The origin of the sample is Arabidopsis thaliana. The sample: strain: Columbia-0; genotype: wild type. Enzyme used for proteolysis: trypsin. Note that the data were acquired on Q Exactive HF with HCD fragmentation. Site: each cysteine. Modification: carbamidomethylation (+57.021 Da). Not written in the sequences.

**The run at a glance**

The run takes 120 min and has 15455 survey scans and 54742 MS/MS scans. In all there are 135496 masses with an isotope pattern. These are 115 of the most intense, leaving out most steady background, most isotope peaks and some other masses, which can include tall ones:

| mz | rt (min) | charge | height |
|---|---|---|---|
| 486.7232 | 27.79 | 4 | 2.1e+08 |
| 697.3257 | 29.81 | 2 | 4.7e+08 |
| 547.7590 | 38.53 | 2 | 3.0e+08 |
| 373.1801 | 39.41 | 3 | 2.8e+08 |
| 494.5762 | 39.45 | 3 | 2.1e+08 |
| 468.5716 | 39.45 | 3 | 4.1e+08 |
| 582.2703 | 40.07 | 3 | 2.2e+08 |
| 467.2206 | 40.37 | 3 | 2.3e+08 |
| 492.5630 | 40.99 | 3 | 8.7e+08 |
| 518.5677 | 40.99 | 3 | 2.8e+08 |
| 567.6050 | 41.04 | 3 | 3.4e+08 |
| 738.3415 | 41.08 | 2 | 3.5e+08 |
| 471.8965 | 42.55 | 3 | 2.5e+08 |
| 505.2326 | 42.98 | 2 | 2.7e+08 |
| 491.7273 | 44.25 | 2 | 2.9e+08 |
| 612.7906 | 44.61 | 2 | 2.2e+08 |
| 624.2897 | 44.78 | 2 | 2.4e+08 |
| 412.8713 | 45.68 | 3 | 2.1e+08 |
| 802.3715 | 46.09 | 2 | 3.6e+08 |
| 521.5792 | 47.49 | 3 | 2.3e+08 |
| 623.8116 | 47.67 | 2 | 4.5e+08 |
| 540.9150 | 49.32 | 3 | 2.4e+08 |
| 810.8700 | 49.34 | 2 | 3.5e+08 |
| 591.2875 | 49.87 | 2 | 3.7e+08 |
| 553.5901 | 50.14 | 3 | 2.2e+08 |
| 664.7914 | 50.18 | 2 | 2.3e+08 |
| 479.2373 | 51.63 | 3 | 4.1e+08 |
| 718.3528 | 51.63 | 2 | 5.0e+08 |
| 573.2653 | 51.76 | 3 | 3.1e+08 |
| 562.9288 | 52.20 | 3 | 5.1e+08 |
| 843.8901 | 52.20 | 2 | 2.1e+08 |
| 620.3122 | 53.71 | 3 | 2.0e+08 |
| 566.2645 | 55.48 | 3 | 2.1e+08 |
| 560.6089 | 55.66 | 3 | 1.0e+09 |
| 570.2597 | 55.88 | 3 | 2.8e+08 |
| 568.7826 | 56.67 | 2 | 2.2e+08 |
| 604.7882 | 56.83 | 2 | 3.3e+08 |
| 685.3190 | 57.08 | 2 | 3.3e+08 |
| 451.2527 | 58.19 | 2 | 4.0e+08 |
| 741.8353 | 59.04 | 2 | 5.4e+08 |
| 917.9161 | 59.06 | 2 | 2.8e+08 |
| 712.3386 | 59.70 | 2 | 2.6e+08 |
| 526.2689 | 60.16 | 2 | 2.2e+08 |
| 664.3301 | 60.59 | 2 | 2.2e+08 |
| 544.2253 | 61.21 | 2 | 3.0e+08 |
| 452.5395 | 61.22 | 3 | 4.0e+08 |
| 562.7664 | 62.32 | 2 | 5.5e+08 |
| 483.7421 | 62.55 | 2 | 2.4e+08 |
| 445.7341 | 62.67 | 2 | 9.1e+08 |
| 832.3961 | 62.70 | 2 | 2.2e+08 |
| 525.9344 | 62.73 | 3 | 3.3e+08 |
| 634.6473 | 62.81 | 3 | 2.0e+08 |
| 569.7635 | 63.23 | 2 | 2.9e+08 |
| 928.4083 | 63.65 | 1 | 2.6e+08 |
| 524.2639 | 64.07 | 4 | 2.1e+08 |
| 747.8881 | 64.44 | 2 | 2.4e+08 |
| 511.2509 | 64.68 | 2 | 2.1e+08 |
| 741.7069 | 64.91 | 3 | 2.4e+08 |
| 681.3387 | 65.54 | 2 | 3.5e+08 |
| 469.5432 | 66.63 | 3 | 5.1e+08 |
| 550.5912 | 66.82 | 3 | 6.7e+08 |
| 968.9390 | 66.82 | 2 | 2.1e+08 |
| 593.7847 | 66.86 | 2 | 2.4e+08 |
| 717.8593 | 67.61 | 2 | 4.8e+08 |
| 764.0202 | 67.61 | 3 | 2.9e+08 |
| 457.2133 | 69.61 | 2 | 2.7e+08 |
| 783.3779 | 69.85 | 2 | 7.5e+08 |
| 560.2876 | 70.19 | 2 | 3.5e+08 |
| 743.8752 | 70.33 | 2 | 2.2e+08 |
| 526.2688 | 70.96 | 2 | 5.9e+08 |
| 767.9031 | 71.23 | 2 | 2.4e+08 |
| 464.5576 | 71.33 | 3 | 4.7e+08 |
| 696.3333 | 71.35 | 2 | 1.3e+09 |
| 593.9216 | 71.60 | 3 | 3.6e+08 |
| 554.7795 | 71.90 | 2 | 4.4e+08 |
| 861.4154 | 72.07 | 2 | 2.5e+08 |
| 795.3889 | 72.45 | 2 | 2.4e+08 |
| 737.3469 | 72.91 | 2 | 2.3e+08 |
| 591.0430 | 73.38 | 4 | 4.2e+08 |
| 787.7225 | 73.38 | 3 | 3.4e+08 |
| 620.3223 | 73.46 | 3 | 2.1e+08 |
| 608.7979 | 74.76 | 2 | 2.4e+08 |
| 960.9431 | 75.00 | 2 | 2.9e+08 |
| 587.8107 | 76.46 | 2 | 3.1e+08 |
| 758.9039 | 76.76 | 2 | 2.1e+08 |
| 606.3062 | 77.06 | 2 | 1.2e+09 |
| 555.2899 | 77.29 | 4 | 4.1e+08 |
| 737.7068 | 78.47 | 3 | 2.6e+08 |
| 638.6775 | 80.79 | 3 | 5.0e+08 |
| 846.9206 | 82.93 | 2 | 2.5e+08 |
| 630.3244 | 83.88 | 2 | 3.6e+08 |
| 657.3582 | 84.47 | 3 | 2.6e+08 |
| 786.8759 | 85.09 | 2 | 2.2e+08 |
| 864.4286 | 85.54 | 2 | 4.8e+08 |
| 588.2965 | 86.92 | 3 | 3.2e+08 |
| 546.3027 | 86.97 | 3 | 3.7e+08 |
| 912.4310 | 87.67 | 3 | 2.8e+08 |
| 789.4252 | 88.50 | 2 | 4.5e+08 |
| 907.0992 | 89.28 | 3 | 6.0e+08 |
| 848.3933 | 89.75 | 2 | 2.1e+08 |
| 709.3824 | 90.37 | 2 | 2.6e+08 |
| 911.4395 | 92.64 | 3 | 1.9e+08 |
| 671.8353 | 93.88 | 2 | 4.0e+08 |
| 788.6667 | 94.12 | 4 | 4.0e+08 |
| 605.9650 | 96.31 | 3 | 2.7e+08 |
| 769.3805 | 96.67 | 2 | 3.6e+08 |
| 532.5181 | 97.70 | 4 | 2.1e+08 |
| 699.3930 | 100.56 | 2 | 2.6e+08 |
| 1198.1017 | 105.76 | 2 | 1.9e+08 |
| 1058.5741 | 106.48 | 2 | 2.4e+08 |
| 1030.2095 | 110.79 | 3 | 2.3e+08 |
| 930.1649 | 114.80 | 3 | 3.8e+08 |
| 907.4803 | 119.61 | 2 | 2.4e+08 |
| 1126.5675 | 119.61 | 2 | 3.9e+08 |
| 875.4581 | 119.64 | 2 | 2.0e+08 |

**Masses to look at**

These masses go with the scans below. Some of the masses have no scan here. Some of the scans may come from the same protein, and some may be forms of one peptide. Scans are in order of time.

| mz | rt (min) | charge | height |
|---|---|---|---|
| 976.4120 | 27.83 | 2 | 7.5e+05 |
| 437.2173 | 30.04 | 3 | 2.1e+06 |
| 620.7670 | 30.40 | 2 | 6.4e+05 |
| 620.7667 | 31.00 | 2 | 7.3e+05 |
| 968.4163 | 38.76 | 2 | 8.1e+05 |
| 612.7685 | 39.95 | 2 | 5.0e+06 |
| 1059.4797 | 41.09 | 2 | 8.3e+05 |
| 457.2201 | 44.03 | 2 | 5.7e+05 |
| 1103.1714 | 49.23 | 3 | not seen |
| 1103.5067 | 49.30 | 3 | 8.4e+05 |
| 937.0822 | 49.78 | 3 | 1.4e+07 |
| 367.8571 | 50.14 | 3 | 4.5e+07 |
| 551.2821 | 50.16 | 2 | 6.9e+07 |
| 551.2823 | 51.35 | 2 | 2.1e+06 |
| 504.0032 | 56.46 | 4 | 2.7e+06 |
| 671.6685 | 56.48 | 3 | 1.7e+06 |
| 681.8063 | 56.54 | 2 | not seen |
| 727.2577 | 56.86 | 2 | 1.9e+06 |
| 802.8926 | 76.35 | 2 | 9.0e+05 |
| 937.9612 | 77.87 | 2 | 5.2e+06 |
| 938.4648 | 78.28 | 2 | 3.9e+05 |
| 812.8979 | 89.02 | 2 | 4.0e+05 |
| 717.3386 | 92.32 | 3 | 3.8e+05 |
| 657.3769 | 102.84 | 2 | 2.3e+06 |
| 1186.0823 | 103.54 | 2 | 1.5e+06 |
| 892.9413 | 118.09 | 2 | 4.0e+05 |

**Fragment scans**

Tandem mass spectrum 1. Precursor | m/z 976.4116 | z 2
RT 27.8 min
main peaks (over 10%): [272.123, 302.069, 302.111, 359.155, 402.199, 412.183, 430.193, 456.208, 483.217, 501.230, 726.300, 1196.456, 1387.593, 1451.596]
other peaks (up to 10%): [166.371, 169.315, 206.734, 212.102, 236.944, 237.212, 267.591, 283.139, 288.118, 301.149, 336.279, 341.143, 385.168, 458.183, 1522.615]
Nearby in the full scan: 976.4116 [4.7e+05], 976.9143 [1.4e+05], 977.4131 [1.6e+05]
What each peak is: 212.10 is b3-H2O | 272.12 is int(AEA) | 288.12 is int(SAE) | 341.14 is b4-H2O | 359.16 is b4 | 402.20 is a5 | 412.18 is b5-H2O | 430.19 is b5 | 483.22 is b6-H2O | 501.23 is b6 | 726.30 is y14²⁺ | 1196.46 is y11 | 1387.59 is y14-CH4SO | 1451.60 is y14 | 1522.62 is y15
Top hit: ASAEAAPASGDSDVN[Deamidated]M[Oxidation]QDAK, 40%; ASAEAAPASGDSDVNM[Oxidation]Q[Deamidated]DAK, 10%
Too few site-determining ions to place the modification firmly.
From: Heat shock 70 kDa protein 15 (HSP70-15, F4HQD4), if the peptide is right

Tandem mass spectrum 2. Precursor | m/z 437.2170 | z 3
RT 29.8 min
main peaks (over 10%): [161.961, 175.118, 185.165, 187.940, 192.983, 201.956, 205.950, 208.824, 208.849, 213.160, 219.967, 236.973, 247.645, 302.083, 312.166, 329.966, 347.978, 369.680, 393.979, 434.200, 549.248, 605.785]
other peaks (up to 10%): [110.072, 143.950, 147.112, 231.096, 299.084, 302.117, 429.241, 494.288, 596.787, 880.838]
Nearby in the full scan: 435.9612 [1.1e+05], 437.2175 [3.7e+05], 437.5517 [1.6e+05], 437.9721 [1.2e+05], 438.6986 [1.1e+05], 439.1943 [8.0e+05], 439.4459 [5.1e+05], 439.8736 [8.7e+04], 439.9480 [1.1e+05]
What each peak is: 175.12 is y1 | 185.17 is a2 | 213.16 is b2 | 231.10 is int(TE) | 247.65 is y3²⁺ | 312.17 is y4²⁺ | 369.68 is y5²⁺ | 434.20 is y6²⁺ | 494.29 is y3 | 549.25 is y8²⁺ | 596.79 is y9-H2O²⁺ | 605.79 is y9²⁺
Top hit: VLTEEN[Deamidated]EYRR, 99%
From: Clathrin heavy chain 1 (CHC1, Q0WNJ6)

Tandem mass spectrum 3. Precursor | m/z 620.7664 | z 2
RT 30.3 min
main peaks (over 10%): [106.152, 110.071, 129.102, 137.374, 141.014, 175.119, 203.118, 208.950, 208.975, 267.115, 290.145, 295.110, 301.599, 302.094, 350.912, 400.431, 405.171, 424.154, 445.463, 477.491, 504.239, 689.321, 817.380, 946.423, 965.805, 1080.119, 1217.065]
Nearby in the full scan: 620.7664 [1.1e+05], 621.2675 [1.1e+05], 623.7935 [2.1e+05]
What each peak is: 175.12 is y1 | 267.12 is a2 | 290.15 is y2 | 295.11 is b2 | 405.17 is y3 | 424.15 is b3 | 504.24 is y4 | 689.32 is y6 | 817.38 is y7 | 946.42 is y8
Top hit: M[Oxidation]FEQGQVDDR, 99%
From: SET domain-containing protein (At1g01920, F4HU79)

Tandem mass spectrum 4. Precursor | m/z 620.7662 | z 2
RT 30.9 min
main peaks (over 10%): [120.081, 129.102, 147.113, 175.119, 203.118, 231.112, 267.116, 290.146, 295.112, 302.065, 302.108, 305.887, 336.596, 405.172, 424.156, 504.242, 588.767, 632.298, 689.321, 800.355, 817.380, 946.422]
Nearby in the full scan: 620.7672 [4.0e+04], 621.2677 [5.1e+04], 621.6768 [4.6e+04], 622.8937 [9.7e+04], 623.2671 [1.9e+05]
The same precursor as scan 3. Recurring here: scan 3's b3, y1, y2, y3, y4, y6, y7 and y8.
What each peak is: 120.08 is Imm-F | 175.12 is y1 | 231.11 is b2-CH4SO | 267.12 is a2 | 290.15 is y2 | 295.11 is b2 | 405.17 is y3 | 424.16 is b3 | 504.24 is y4 | 588.77 is p-CH4SO²⁺ | 632.30 is y5 | 689.32 is y6 | 800.36 is y7-NH3 | 817.38 is y7 | 946.42 is y8
Top hit: M[Oxidation]FEQGQVDDR, 99%
From: SET domain-containing protein (At1g01920, F4HU79)

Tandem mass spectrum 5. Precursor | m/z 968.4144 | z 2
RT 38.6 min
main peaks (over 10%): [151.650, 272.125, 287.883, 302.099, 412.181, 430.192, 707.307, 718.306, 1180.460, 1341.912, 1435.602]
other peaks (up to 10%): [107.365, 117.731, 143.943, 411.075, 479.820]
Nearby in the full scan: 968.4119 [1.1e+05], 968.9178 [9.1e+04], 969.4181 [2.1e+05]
What each peak is: 272.13 is int(AEA) | 412.18 is b5-H2O | 430.19 is b5 | 707.31 is y6 | 718.31 is y14²⁺ | 1180.46 is y11 | 1435.60 is y14
Top hit: ASAEAAPASGDSDVN[Deamidated]MQDAK, 40%; ASAEAAPASGDSDVNMQ[Deamidated]DAK, 15%
Too few site-determining ions to place the modification firmly.
From: Heat shock 70 kDa protein 15 (HSP70-15, F4HQD4), if the peptide is right

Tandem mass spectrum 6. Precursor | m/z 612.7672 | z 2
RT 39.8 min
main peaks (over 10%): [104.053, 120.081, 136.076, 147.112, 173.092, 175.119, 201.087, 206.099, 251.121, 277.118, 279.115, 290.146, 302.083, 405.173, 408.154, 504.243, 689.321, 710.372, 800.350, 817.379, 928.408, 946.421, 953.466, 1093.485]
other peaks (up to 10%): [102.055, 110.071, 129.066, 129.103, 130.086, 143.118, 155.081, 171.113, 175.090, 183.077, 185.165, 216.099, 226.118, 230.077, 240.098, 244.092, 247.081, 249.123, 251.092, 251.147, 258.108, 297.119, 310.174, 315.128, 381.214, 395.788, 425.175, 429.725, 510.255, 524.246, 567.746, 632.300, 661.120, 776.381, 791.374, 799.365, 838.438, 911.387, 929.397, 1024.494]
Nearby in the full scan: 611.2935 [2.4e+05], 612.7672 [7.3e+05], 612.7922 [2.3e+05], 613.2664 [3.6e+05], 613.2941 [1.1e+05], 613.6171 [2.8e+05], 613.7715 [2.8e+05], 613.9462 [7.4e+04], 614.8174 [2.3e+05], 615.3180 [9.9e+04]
Compared with scan 4, the neutral mass is about 16.00 Da lighter. Recurring here: scan 4's y1, y2, y3, y4, y5, y6, y7 and y8. Moved by the same mass: that scan's b2 to 279.12, b3 to 408.15.
What each peak is: 102.06 is Imm-E | 104.05 is Imm-M | 120.08 is Imm-F | 175.12 is y1 | 240.10 is int(EQ-H2O) | 249.12 is int(FE-CO) | 251.12 is a2 | 258.11 is int(EQ) | 277.12 is int(FE) | 279.12 is b2 | 290.15 is y2 | 297.12 is int(EQG-H2O) | 315.13 is int(EQG) | 405.17 is y3 | 408.15 is b3 | 504.24 is y4 | 632.30 is y5 | 689.32 is y6 | 799.37 is y7-H2O | 800.35 is y7-NH3 | 817.38 is y7 | 928.41 is y8-H2O | 929.40 is y8-NH3 | 946.42 is y8 | 1093.49 is y9
Top hit: MFEQGQVDDR, 99%
From: SET domain-containing protein (At1g01920, F4HU79)

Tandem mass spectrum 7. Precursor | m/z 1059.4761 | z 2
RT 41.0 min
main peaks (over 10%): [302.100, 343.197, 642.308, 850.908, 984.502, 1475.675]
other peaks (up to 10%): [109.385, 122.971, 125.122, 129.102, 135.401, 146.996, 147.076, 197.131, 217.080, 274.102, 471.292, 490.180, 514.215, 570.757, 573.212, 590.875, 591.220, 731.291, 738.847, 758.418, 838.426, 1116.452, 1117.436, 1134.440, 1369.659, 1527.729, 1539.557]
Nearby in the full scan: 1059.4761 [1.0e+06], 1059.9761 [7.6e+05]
What each peak is: 147.08 is y1 | 217.08 is b2 | 274.10 is int(SDA) | 343.20 is y3 | 471.29 is y4 | 490.18 is b5 | 514.22 is int(PESAE) | 573.21 is b6-H2O | 591.22 is b6 | 642.31 is int(PESAEK) | 731.29 is b8-H2O | 758.42 is y7 | 984.50 is y9 | 1116.45 is b12-H2O | 1117.44 is b12-NH3 | 1134.44 is b12 | 1369.66 is y13 | 1527.73 is y15
Top hit: DTSDATGTDNGVPESAEKPVQ, 90%
From: Heat shock 70 kDa protein 15 (HSP70-15, F4HQD4) (or a close relative)

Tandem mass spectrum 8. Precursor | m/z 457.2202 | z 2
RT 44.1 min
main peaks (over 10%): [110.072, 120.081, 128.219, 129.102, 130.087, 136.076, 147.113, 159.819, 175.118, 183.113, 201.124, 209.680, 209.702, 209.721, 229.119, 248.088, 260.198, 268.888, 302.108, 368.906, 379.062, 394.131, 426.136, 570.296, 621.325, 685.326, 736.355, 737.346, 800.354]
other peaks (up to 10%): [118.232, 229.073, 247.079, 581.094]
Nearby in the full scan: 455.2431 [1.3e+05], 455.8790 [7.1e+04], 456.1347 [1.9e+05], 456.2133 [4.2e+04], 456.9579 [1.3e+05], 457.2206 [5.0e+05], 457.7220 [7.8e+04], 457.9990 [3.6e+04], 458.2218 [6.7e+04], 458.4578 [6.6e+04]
What each peak is: 129.10 is y1-H2O | 130.09 is y1-NH3 | 136.08 is Imm-Y | 147.11 is y1 | 201.12 is a2 | 229.12 is b2 | 260.20 is y2 | 426.14 is int(DYM[Oxidation]) | 570.30 is y4 | 621.33 is y5-CH4SO | 685.33 is y5 | 736.36 is y6-CH4SO | 800.35 is y6
Top hit: LDDYM[Oxidation]LK, 99%
From: Solanesyl diphosphate synthase 2, chloroplastic (SPS2, Q76FS5)

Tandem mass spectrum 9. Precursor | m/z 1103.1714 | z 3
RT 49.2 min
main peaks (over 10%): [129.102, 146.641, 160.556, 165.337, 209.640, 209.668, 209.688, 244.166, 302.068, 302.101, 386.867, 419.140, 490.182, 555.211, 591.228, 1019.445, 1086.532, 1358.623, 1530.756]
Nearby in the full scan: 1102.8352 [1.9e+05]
What each peak is: 129.10 is y1-H2O | 244.17 is y2 | 419.14 is b4 | 490.18 is b5 | 591.23 is b6 | 1086.53 is y20²⁺ | 1530.76 is y14
Top hit: DTSDATGTDNGVPESAEKPVQMETDSKAEAPK with an M+2 precursor, 35%; DTSDATGTDN[Deamidated]GVPESAEKPVQMETDSKAEAPK with an M+1 precursor, 20%
A deamidated peptide is hard to tell from a heavier isotope of the unmodified one.
From: Heat shock 70 kDa protein 15 (HSP70-15, F4HQD4) (or a close relative), if the peptide is right

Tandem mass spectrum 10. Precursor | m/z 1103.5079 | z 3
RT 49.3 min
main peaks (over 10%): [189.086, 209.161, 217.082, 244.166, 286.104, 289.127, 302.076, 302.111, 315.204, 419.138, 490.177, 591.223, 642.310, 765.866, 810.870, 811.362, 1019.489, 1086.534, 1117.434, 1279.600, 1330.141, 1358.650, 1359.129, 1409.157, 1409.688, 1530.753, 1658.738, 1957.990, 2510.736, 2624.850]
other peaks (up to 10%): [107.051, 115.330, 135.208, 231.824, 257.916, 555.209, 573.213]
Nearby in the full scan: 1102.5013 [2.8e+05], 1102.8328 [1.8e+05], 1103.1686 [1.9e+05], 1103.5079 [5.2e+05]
What each peak is: 189.09 is a2 | 217.08 is b2 | 244.17 is y2 | 286.10 is b3-H2O | 315.20 is y3 | 419.14 is b4 | 490.18 is b5 | 573.21 is b6-H2O | 591.22 is b6 | 642.31 is int(PESAEK) | 765.87 is y14²⁺ | 1086.53 is y20²⁺ | 1117.43 is b12-H2O | 1279.60 is y24²⁺ | 1330.14 is y25²⁺ | 1358.65 is y26²⁺ | 1409.16 is y27²⁺ | 1530.75 is y14
Top hit: DTSDATGTDN[Deamidated]GVPESAEKPVQMETDSKAEAPK with an M+2 precursor, 90%
From: Heat shock 70 kDa protein 15 (HSP70-15, F4HQD4) (or a close relative)

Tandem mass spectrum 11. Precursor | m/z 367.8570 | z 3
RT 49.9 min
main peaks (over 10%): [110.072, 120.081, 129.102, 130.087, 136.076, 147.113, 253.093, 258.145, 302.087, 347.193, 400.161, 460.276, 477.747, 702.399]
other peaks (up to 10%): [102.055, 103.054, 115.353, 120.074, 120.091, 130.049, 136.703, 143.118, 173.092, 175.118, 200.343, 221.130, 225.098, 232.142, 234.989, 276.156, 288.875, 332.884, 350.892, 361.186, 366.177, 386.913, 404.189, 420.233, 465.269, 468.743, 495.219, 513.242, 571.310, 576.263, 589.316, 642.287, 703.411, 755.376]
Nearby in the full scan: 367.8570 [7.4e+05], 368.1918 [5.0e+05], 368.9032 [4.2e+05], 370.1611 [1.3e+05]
What each peak is: 102.06 is Imm-E | 110.07 is Imm-H | 120.08 is Imm-F | 129.10 is y1-H2O | 130.09 is y1-NH3 | 147.11 is y1 | 225.10 is int(DH-CO) | 253.09 is int(DH) | 258.15 is y2-H2O | 276.16 is y2 | 347.19 is y3 | 366.18 is int(DHI) | 400.16 is b3 | 420.23 is y7²⁺ | 460.28 is y4 | 468.74 is y8-H2O²⁺ | 477.75 is y8²⁺ | 495.22 is int(DHIE) | 513.24 is b4 | 571.31 is y5-H2O | 589.32 is y5 | 642.29 is b5 | 702.40 is y6 | 755.38 is b6
Top hit: FDHIELAEK, 99%
From: Heat shock 70 kDa protein 15 (HSP70-15, F4HQD4) (or a close relative)

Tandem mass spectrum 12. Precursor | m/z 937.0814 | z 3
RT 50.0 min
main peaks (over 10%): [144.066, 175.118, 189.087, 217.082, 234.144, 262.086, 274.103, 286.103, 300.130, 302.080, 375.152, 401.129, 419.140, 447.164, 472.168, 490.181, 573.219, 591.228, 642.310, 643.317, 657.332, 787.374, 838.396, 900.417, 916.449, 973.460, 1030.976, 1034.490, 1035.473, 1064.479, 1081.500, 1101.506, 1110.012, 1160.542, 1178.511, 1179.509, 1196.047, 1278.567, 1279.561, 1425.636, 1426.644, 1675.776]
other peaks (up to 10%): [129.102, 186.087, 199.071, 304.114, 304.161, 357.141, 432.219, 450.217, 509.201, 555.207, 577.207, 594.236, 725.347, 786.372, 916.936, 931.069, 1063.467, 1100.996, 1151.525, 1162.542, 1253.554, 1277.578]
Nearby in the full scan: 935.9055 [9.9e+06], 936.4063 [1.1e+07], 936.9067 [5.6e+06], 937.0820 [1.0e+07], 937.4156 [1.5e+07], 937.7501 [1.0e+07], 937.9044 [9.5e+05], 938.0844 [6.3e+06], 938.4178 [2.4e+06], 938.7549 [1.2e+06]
Against scan 7, this peptide measures about 691.28 Da heavier. Shared peaks include that scan's b2, b5 and b6. Shifted by that mass: that scan's y3 to 1034.49 (y9 here), y9 to 1675.78 (y15 here).
What each peak is: 129.10 is y1-H2O | 189.09 is a2 | 199.07 is b2-H2O | 217.08 is b2 | 234.14 is y2 | 274.10 is int(SDA) | 286.10 is b3-H2O | 304.11 is b3 | 375.15 is int(TSDA) | 401.13 is b4-H2O | 419.14 is b4 | 450.22 is y4 | 472.17 is b5-H2O | 490.18 is b5 | 573.22 is b6-H2O | 591.23 is b6 | 642.31 is int(PESAEK) | 725.35 is y13²⁺ | 838.40 is y15²⁺ | 916.45 is y17²⁺ | 931.07 is p-H2O³⁺ | 973.46 is y18²⁺ | 1030.98 is y19²⁺ | 1034.49 is y9 | 1081.50 is y20²⁺ | 1101.00 is y21-H2O²⁺ | 1101.51 is y21-NH3²⁺ | 1110.01 is y21²⁺ | 1151.53 is y22-H2O²⁺ | 1160.54 is y22²⁺ | 1196.05 is y23²⁺ | 1253.55 is y24²⁺ | 1279.56 is b25-H2O²⁺ | 1675.78 is y15
Top hit: DTSDATGTDNGVPESAEKPVQMETDSK, 99%
From: Heat shock 70 kDa protein 15 (HSP70-15, F4HQD4) (or a close relative)

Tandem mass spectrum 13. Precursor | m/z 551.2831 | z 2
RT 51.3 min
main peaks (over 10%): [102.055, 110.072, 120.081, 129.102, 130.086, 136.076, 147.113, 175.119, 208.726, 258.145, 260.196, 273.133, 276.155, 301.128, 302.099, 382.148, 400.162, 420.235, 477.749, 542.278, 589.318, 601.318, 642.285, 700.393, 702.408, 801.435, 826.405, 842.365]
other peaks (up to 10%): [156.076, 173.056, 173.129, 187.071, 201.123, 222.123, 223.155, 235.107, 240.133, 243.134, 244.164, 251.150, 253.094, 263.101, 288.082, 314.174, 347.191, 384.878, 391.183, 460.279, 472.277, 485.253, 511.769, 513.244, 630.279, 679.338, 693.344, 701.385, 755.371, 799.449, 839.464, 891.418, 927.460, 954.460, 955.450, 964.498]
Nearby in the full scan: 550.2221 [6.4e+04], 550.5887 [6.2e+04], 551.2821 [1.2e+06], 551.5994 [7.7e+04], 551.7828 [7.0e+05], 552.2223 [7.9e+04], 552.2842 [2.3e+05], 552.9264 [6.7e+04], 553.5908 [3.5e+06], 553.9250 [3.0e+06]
Same neutral mass as scan 11, at another charge. The peaks in common include scan 11's y1, y2, y3, y4, y5, y6, y7²⁺ and y8²⁺.
What each peak is: 102.06 is Imm-E | 110.07 is Imm-H | 120.08 is Imm-F | 129.10 is y1-H2O | 130.09 is y1-NH3 | 147.11 is y1 | 223.16 is int(HI-CO) | 235.11 is a2 | 243.13 is int(IE) | 251.15 is int(HI) | 253.09 is int(DH) | 258.15 is y2-H2O | 263.10 is b2 | 276.16 is y2 | 347.19 is y3 | 382.15 is b3-H2O | 400.16 is b3 | 420.24 is y7²⁺ | 460.28 is y4 | 477.75 is y8²⁺ | 485.25 is a4 | 513.24 is b4 | 542.28 is p-H2O²⁺ | 589.32 is y5 | 642.29 is b5 | 702.41 is y6 | 755.37 is b6 | 826.41 is b7 | 839.46 is y7 | 927.46 is a8 | 955.45 is b8
Top hit: FDHIELAEK, 99%
From: Heat shock 70 kDa protein 15 (HSP70-15, F4HQD4) (or a close relative)

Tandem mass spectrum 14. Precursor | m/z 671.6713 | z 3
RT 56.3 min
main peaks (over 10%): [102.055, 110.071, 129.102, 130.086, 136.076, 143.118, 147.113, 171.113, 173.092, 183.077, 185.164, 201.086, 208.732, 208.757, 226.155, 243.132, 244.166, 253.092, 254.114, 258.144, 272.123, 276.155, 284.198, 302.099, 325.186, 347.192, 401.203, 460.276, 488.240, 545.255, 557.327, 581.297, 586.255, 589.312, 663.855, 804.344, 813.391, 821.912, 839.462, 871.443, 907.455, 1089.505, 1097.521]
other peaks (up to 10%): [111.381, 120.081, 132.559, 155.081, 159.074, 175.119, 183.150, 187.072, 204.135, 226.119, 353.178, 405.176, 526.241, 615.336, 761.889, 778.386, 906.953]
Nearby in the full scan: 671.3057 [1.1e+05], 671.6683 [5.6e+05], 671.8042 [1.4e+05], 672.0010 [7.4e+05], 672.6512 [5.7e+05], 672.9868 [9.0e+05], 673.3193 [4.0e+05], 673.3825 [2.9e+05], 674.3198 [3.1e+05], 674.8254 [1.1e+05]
Relative to scan 13, the neutral mass is about 911.44 Da heavier. Recurring here: scan 13's y1, y2, y3, y4, y5 and y7.
What each peak is: 102.06 is a1 | 110.07 is Imm-H | 120.08 is Imm-F | 129.10 is y1-H2O | 130.09 is y1-NH3 | 143.12 is int(AV-CO) | 147.11 is y1 | 171.11 is int(AV) | 173.09 is a2 | 183.08 is b2-H2O | 201.09 is b2 | 226.16 is int(PK) | 243.13 is int(IE) | 253.09 is int(DH) | 254.11 is b3-H2O | 258.14 is y2-H2O | 272.12 is b3 | 276.16 is y2 | 347.19 is y3 | 353.18 is b4-H2O | 460.28 is y4 | 581.30 is y15³⁺ | 589.31 is y5 | 663.86 is y11²⁺ | 778.39 is y13²⁺ | 813.39 is y14-NH3²⁺ | 821.91 is y14²⁺ | 839.46 is y7 | 871.44 is y15²⁺ | 906.95 is y16²⁺
Top hit: EAAVSNDPKFDHIELAEK, 99%
From: Heat shock 70 kDa protein 15 (HSP70-15, F4HQD4)

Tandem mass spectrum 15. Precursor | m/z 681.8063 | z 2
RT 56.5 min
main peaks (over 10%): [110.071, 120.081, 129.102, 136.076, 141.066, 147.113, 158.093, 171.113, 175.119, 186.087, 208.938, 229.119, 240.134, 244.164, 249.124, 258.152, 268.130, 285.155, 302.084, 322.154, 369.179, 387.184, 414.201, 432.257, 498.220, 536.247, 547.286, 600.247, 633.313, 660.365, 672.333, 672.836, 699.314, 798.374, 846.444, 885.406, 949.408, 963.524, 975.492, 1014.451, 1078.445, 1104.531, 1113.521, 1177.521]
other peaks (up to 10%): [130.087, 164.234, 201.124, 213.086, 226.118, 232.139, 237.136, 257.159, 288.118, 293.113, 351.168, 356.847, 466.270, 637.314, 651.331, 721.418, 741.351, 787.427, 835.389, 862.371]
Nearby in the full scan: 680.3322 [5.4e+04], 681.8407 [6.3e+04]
What each peak is: 136.08 is Imm-Y | 158.09 is a2 | 175.12 is y1 | 186.09 is b2 | 257.16 is a3 | 268.13 is b3-NH3 | 285.16 is b3 | 322.15 is y2 | 414.20 is b4 | 536.25 is y4-CH4SO | 600.25 is y4 | 699.31 is y5 | 798.37 is y6-CH4SO | 862.37 is y6 | 885.41 is y7-CH4SO | 949.41 is y7 | 1014.45 is y8-CH4SO | 1078.45 is y8 | 1113.52 is y9-CH4SO | 1177.52 is y9
Top hit: NAVESYVYDM[Oxidation]R, 99%
From: Heat shock 70 kDa protein 15 (HSP70-15, F4HQD4) (or a close relative)

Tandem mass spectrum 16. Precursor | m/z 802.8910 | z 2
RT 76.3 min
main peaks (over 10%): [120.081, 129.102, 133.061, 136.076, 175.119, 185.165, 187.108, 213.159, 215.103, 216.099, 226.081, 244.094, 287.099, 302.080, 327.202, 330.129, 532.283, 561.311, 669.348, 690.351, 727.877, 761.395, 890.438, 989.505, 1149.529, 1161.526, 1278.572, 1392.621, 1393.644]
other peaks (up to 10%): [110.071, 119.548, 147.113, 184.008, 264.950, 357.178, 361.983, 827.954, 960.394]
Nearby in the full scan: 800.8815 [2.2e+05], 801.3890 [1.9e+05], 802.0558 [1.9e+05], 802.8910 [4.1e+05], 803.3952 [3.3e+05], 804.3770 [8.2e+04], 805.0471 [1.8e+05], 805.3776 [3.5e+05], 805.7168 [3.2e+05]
What each peak is: 175.12 is y1 | 185.17 is a2 | 213.16 is b2 | 216.10 is int(NE-CO) | 226.08 is int(NE-H2O) | 244.09 is int(NE) | 327.20 is b3 | 330.13 is int(EAE) | 357.18 is int(LNE) | 561.31 is y4 | 690.35 is y5 | 761.40 is y6 | 890.44 is y7 | 989.51 is y8 | 1149.53 is y9 | 1278.57 is y10 | 1392.62 is y11
Top hit: VLNECVEAEAW[Oxidation]LR, 70%
From: Heat shock 70 kDa protein 15 (HSP70-15, F4HQD4) (or a close relative), if the peptide is right

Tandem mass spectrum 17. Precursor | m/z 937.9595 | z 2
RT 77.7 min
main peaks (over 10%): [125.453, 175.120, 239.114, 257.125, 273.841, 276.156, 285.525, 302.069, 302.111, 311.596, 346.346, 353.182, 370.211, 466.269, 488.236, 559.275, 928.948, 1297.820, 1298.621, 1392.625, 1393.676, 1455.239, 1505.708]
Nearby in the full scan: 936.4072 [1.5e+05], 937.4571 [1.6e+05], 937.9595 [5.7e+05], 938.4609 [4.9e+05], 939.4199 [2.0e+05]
What each peak is: 239.11 is b2-H2O | 257.13 is b2 | 276.16 is y2 | 353.18 is b3-NH3 | 370.21 is b3 | 466.27 is b4-NH3 | 488.24 is y4 | 559.28 is y5 | 928.95 is p-H2O²⁺ | 1298.62 is b11-H2O | 1392.63 is y12 | 1505.71 is y13
Top hit: QQLLSDNIQFEAPDEK, 90%
From: TRF2/HOY1 PH-like domain-containing protein (AXX17_At4g35270, A0A178V6Z0)

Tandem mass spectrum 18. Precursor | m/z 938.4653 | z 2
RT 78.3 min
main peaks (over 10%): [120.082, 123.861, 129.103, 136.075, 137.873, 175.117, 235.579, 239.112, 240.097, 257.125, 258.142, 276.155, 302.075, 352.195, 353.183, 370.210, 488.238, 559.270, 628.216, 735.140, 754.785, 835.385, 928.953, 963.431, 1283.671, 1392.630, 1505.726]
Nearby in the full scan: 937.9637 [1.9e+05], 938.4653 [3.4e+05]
What each peak is: 120.08 is Imm-F | 129.10 is y1-H2O | 239.11 is b2-H2O | 240.10 is b2-NH3 | 257.13 is b2 | 258.14 is y2-H2O | 276.16 is y2 | 352.20 is b3-H2O | 353.18 is b3-NH3 | 370.21 is b3 | 488.24 is y4 | 559.27 is y5 | 835.39 is y7 | 928.95 is p-H2O²⁺ | 963.43 is y8 | 1392.63 is y12 | 1505.73 is y13
Top hit: QQLLSDNIQFEAPDEK with an M+1 precursor, 99%
From: TRF2/HOY1 PH-like domain-containing protein (AXX17_At4g35270, A0A178V6Z0)

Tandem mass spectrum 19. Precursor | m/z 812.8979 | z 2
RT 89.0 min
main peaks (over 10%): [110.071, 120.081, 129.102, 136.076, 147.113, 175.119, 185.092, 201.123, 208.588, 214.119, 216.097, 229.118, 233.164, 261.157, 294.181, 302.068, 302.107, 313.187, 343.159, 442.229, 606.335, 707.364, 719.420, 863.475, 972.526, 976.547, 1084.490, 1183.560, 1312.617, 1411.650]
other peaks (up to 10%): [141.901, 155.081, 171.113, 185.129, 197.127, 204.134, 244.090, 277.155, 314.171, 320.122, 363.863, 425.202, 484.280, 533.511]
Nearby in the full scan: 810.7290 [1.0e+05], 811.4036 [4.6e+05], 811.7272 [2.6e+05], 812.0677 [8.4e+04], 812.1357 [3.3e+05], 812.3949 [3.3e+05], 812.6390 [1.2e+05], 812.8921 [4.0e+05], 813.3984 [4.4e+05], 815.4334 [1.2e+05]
What each peak is: 120.08 is Imm-F | 129.10 is y1-H2O | 147.11 is y1 | 214.12 is b2 | 277.16 is y2-NH3 | 294.18 is y2 | 313.19 is b3 | 343.16 is int(NVE) | 425.20 is b4-NH3 | 442.23 is b4 | 1084.49 is y8 | 1183.56 is y9 | 1312.62 is y10
Top hit: VNVEVDQIESW[Dioxidation]FK, 80%
From: Protein disulfide isomerase-like 1-2 (PDIL1-2, Q9SRG3), if the peptide is right

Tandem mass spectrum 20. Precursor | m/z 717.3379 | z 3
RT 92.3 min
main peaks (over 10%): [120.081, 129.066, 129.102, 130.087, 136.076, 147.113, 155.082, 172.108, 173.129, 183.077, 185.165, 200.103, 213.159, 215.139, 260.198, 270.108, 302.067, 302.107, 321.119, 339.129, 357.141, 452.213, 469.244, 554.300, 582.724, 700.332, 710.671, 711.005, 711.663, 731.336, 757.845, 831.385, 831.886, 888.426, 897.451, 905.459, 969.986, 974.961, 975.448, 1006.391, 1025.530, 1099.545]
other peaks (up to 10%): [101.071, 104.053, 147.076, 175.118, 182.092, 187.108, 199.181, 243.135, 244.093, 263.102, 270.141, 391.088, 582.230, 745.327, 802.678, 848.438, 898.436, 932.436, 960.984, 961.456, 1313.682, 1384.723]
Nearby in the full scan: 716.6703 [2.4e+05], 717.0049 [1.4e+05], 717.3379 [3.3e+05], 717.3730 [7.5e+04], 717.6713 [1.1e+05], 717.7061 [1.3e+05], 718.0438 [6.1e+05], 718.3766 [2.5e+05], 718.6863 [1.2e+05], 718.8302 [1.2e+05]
What each peak is: 101.07 is a1 | 104.05 is Imm-M | 120.08 is Imm-F | 129.10 is y1-H2O | 130.09 is y1-NH3 | 136.08 is Imm-Y | 147.11 is y1 | 172.11 is a2 | 182.09 is b2-H2O | 183.08 is b2-NH3 | 200.10 is b2 | 260.20 is y2 | 263.10 is int(FD) | 270.11 is b3-NH3 | 357.14 is b4-NH3 | 469.24 is b5-H2O | 554.30 is y4 | 700.33 is y11²⁺ | 710.67 is p-H2O³⁺ | 711.01 is p-NH3³⁺ | 731.34 is b7-H2O | 757.85 is y12²⁺ | 831.39 is y13²⁺ | 831.89 is y13²⁺ 13C | 897.45 is y7 | 974.96 is y16²⁺ | 1006.39 is b9-H2O | 1025.53 is y8
Top hit: QASSLFDCDVKLDDYMLK with an M+2 precursor, 99%
From: Solanesyl diphosphate synthase 2, chloroplastic (SPS2, Q76FS5)

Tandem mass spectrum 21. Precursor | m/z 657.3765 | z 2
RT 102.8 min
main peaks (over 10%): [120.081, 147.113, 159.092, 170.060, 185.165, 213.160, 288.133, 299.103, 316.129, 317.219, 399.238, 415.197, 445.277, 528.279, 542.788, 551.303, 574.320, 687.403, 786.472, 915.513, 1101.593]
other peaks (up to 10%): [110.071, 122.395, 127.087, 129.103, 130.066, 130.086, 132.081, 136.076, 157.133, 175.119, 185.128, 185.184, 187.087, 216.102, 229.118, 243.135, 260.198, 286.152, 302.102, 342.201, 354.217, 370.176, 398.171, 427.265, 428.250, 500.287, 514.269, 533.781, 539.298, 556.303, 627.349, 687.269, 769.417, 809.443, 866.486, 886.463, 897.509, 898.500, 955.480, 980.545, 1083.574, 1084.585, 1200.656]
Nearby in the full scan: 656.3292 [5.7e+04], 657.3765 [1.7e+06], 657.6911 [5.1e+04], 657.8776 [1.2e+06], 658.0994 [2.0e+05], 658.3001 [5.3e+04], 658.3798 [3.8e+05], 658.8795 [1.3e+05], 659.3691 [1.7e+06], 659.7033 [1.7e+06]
What each peak is: 129.10 is y1-H2O | 130.09 is y1-NH3 | 147.11 is y1 | 159.09 is Imm-W | 185.17 is a2 | 213.16 is b2 | 229.12 is int(EV) | 243.14 is int(LE) | 260.20 is y2 | 286.15 is int(VW) | 288.13 is int(WE-CO) | 316.13 is int(WE) | 317.22 is y3 | 342.20 is int(EVL) | 399.24 is b3 | 415.20 is int(VWE) | 427.27 is y4-H2O | 428.25 is y4-NH3 | 445.28 is y4 | 500.29 is a4 | 514.27 is int(VWEV) | 528.28 is b4 | 542.79 is y9-NH3²⁺ | 551.30 is y9²⁺ | 556.30 is y5-H2O | 574.32 is y5 | 627.35 is b5 | 687.40 is y6 | 786.47 is y7 | 897.51 is y8-H2O | 915.51 is y8 | 1083.57 is y9-H2O | 1084.59 is y9-H2O 13C | 1101.59 is y9 | 1200.66 is y10
Top hit: LVWEVLEQGLK, 99%
From: TRF2/HOY1 PH-like domain-containing protein (AXX17_At4g35270, A0A178V6Z0)

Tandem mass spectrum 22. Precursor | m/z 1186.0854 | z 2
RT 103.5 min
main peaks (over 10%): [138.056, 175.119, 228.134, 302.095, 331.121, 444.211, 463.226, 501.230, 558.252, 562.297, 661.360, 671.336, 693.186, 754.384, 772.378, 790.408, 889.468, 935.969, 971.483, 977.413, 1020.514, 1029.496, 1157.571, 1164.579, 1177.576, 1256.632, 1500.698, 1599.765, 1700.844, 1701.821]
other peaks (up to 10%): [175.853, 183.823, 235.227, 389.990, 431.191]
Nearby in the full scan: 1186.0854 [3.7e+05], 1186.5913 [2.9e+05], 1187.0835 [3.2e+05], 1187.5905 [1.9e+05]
What each peak is: 175.12 is y1 | 228.13 is b2 | 331.12 is int(SDAG) | 463.23 is y5 | 501.23 is b5 | 558.25 is b6 | 562.30 is y6 | 661.36 is y7 | 671.34 is b7 | 754.38 is b8-H2O | 772.38 is b8 | 790.41 is y8 | 889.47 is y9 | 935.97 is y18²⁺ | 971.48 is y19²⁺ | 1020.51 is y10 | 1157.57 is y11 | 1177.58 is p-NH3²⁺ | 1256.63 is y12 | 1500.70 is y14 | 1599.77 is y15 | 1700.84 is y16
Top hit: [Carbamyl]-ALSDAGLTVEDVHMVEVVGSGSR, 85%
From: Heat shock 70 kDa protein 15 (HSP70-15, F4HQD4)

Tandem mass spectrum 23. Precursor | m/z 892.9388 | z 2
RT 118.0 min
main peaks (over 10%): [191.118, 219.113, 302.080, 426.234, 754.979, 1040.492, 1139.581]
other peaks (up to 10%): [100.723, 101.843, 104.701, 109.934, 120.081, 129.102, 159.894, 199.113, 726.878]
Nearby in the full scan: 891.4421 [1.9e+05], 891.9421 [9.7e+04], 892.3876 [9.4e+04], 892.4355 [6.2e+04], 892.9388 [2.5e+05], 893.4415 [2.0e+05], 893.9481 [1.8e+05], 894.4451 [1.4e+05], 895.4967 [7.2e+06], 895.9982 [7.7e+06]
What each peak is: 120.08 is Imm-F | 129.10 is y1-H2O | 191.12 is a2 | 219.11 is b2 | 426.23 is int(PTQV) | 1040.49 is y9 | 1139.58 is y10
Top hit: AFTPTQVMGMM[Oxidation]LSNLK, 20%; AFTPTQVMGM[Oxidation]MLSNLK, 20%; AFTPTQVM[Oxidation]GMMLSNLK, 20%
Too few site-determining ions to place the modification firmly.
From: Heat shock 70 kDa protein 15 (HSP70-15, F4HQD4) (or a close relative), if the peptide is right

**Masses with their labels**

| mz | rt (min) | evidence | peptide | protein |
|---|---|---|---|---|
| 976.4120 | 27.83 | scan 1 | ASAEAAPASGDSDVN[Deamidated]M[Oxidation]QDAK (only a guess) | HSP70-15, if the peptide is right |
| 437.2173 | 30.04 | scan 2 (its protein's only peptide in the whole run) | VLTEEN[Deamidated]EYRR | CHC1 (rests on one peptide) |
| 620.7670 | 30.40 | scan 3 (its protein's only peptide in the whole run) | M[Oxidation]FEQGQVDDR | SET domain-containing protein (F4HU79) (rests on one peptide) |
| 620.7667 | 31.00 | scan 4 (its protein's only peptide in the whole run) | M[Oxidation]FEQGQVDDR | SET domain-containing protein (F4HU79) (rests on one peptide) |
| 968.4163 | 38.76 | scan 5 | ASAEAAPASGDSDVN[Deamidated]MQDAK (only a guess) | HSP70-15, if the peptide is right |
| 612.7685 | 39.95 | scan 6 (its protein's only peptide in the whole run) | MFEQGQVDDR | SET domain-containing protein (F4HU79) (rests on one peptide) |
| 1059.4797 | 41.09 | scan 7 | DTSDATGTDNGVPESAEKPVQ | HSP70-15 (or a close relative) |
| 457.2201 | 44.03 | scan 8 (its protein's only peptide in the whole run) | LDDYM[Oxidation]LK | SPS2 (rests on one peptide) |
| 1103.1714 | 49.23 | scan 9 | DTSDATGTDNGVPESAEKPVQMETDSKAEAPK with an M+2 precursor (only a guess) | HSP70-15 (or a close relative), if the peptide is right |
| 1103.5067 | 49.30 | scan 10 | DTSDATGTDN[Deamidated]GVPESAEKPVQMETDSKAEAPK with an M+2 precursor | HSP70-15 (or a close relative) |
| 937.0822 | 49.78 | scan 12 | DTSDATGTDNGVPESAEKPVQMETDSK | HSP70-15 (or a close relative) |
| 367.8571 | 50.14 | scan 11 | FDHIELAEK | HSP70-15 (or a close relative) |
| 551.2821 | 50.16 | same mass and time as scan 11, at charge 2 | FDHIELAEK | HSP70-15 (or a close relative) |
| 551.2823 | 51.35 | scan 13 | FDHIELAEK | HSP70-15 (or a close relative) |
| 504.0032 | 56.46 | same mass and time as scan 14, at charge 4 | EAAVSNDPKFDHIELAEK | HSP70-15 |
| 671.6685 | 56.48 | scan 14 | EAAVSNDPKFDHIELAEK | HSP70-15 |
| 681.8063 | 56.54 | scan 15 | NAVESYVYDM[Oxidation]R | HSP70-15 (or a close relative) |
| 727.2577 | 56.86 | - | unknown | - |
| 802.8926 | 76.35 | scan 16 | VLNECVEAEAW[Oxidation]LR (uncertain) | HSP70-15 (or a close relative), if the peptide is right |
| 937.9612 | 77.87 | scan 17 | QQLLSDNIQFEAPDEK | TRF2/HOY1 PH-like domain-containing protein (A0A178V6Z0) |
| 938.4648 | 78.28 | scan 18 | QQLLSDNIQFEAPDEK with an M+1 precursor | TRF2/HOY1 PH-like domain-containing protein (A0A178V6Z0) |
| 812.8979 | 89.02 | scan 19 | VNVEVDQIESW[Dioxidation]FK (uncertain) | PDIL1-2, if the peptide is right |
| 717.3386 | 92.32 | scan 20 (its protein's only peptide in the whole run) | QASSLFDCDVKLDDYMLK with an M+2 precursor | SPS2 (rests on one peptide) |
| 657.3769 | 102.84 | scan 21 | LVWEVLEQGLK | TRF2/HOY1 PH-like domain-containing protein (A0A178V6Z0) |
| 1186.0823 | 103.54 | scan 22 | [Carbamyl]-ALSDAGLTVEDVHMVEVVGSGSR | HSP70-15 |
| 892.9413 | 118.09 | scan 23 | AFTPTQVMGMM[Oxidation]LSNLK (only a guess) | HSP70-15 (or a close relative), if the peptide is right |

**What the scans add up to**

- Scans 7, 10, 11, 12, 13, 14, 15 and 22: 7 peptides of Heat shock 70 kDa protein 15 (HSP70-15, F4HQD4). These scans cover residues 321-343, 545-576, 624-634 and 716-733 of its 831 residues. 5 of the peptides could also come from a close relative. Scans 1, 5, 9, 16 and 23 may belong here too.
- Scans 8 and 20: 2 peptides of Solanesyl diphosphate synthase 2, chloroplastic (SPS2, Q76FS5). These scans cover residues 247-264 of its 417 residues.
- Scans 17, 18 and 21: 2 peptides of TRF2/HOY1 PH-like domain-containing protein (AXX17_At4g35270, A0A178V6Z0). These scans cover residues 172-182 and 472-487 of its 594 residues.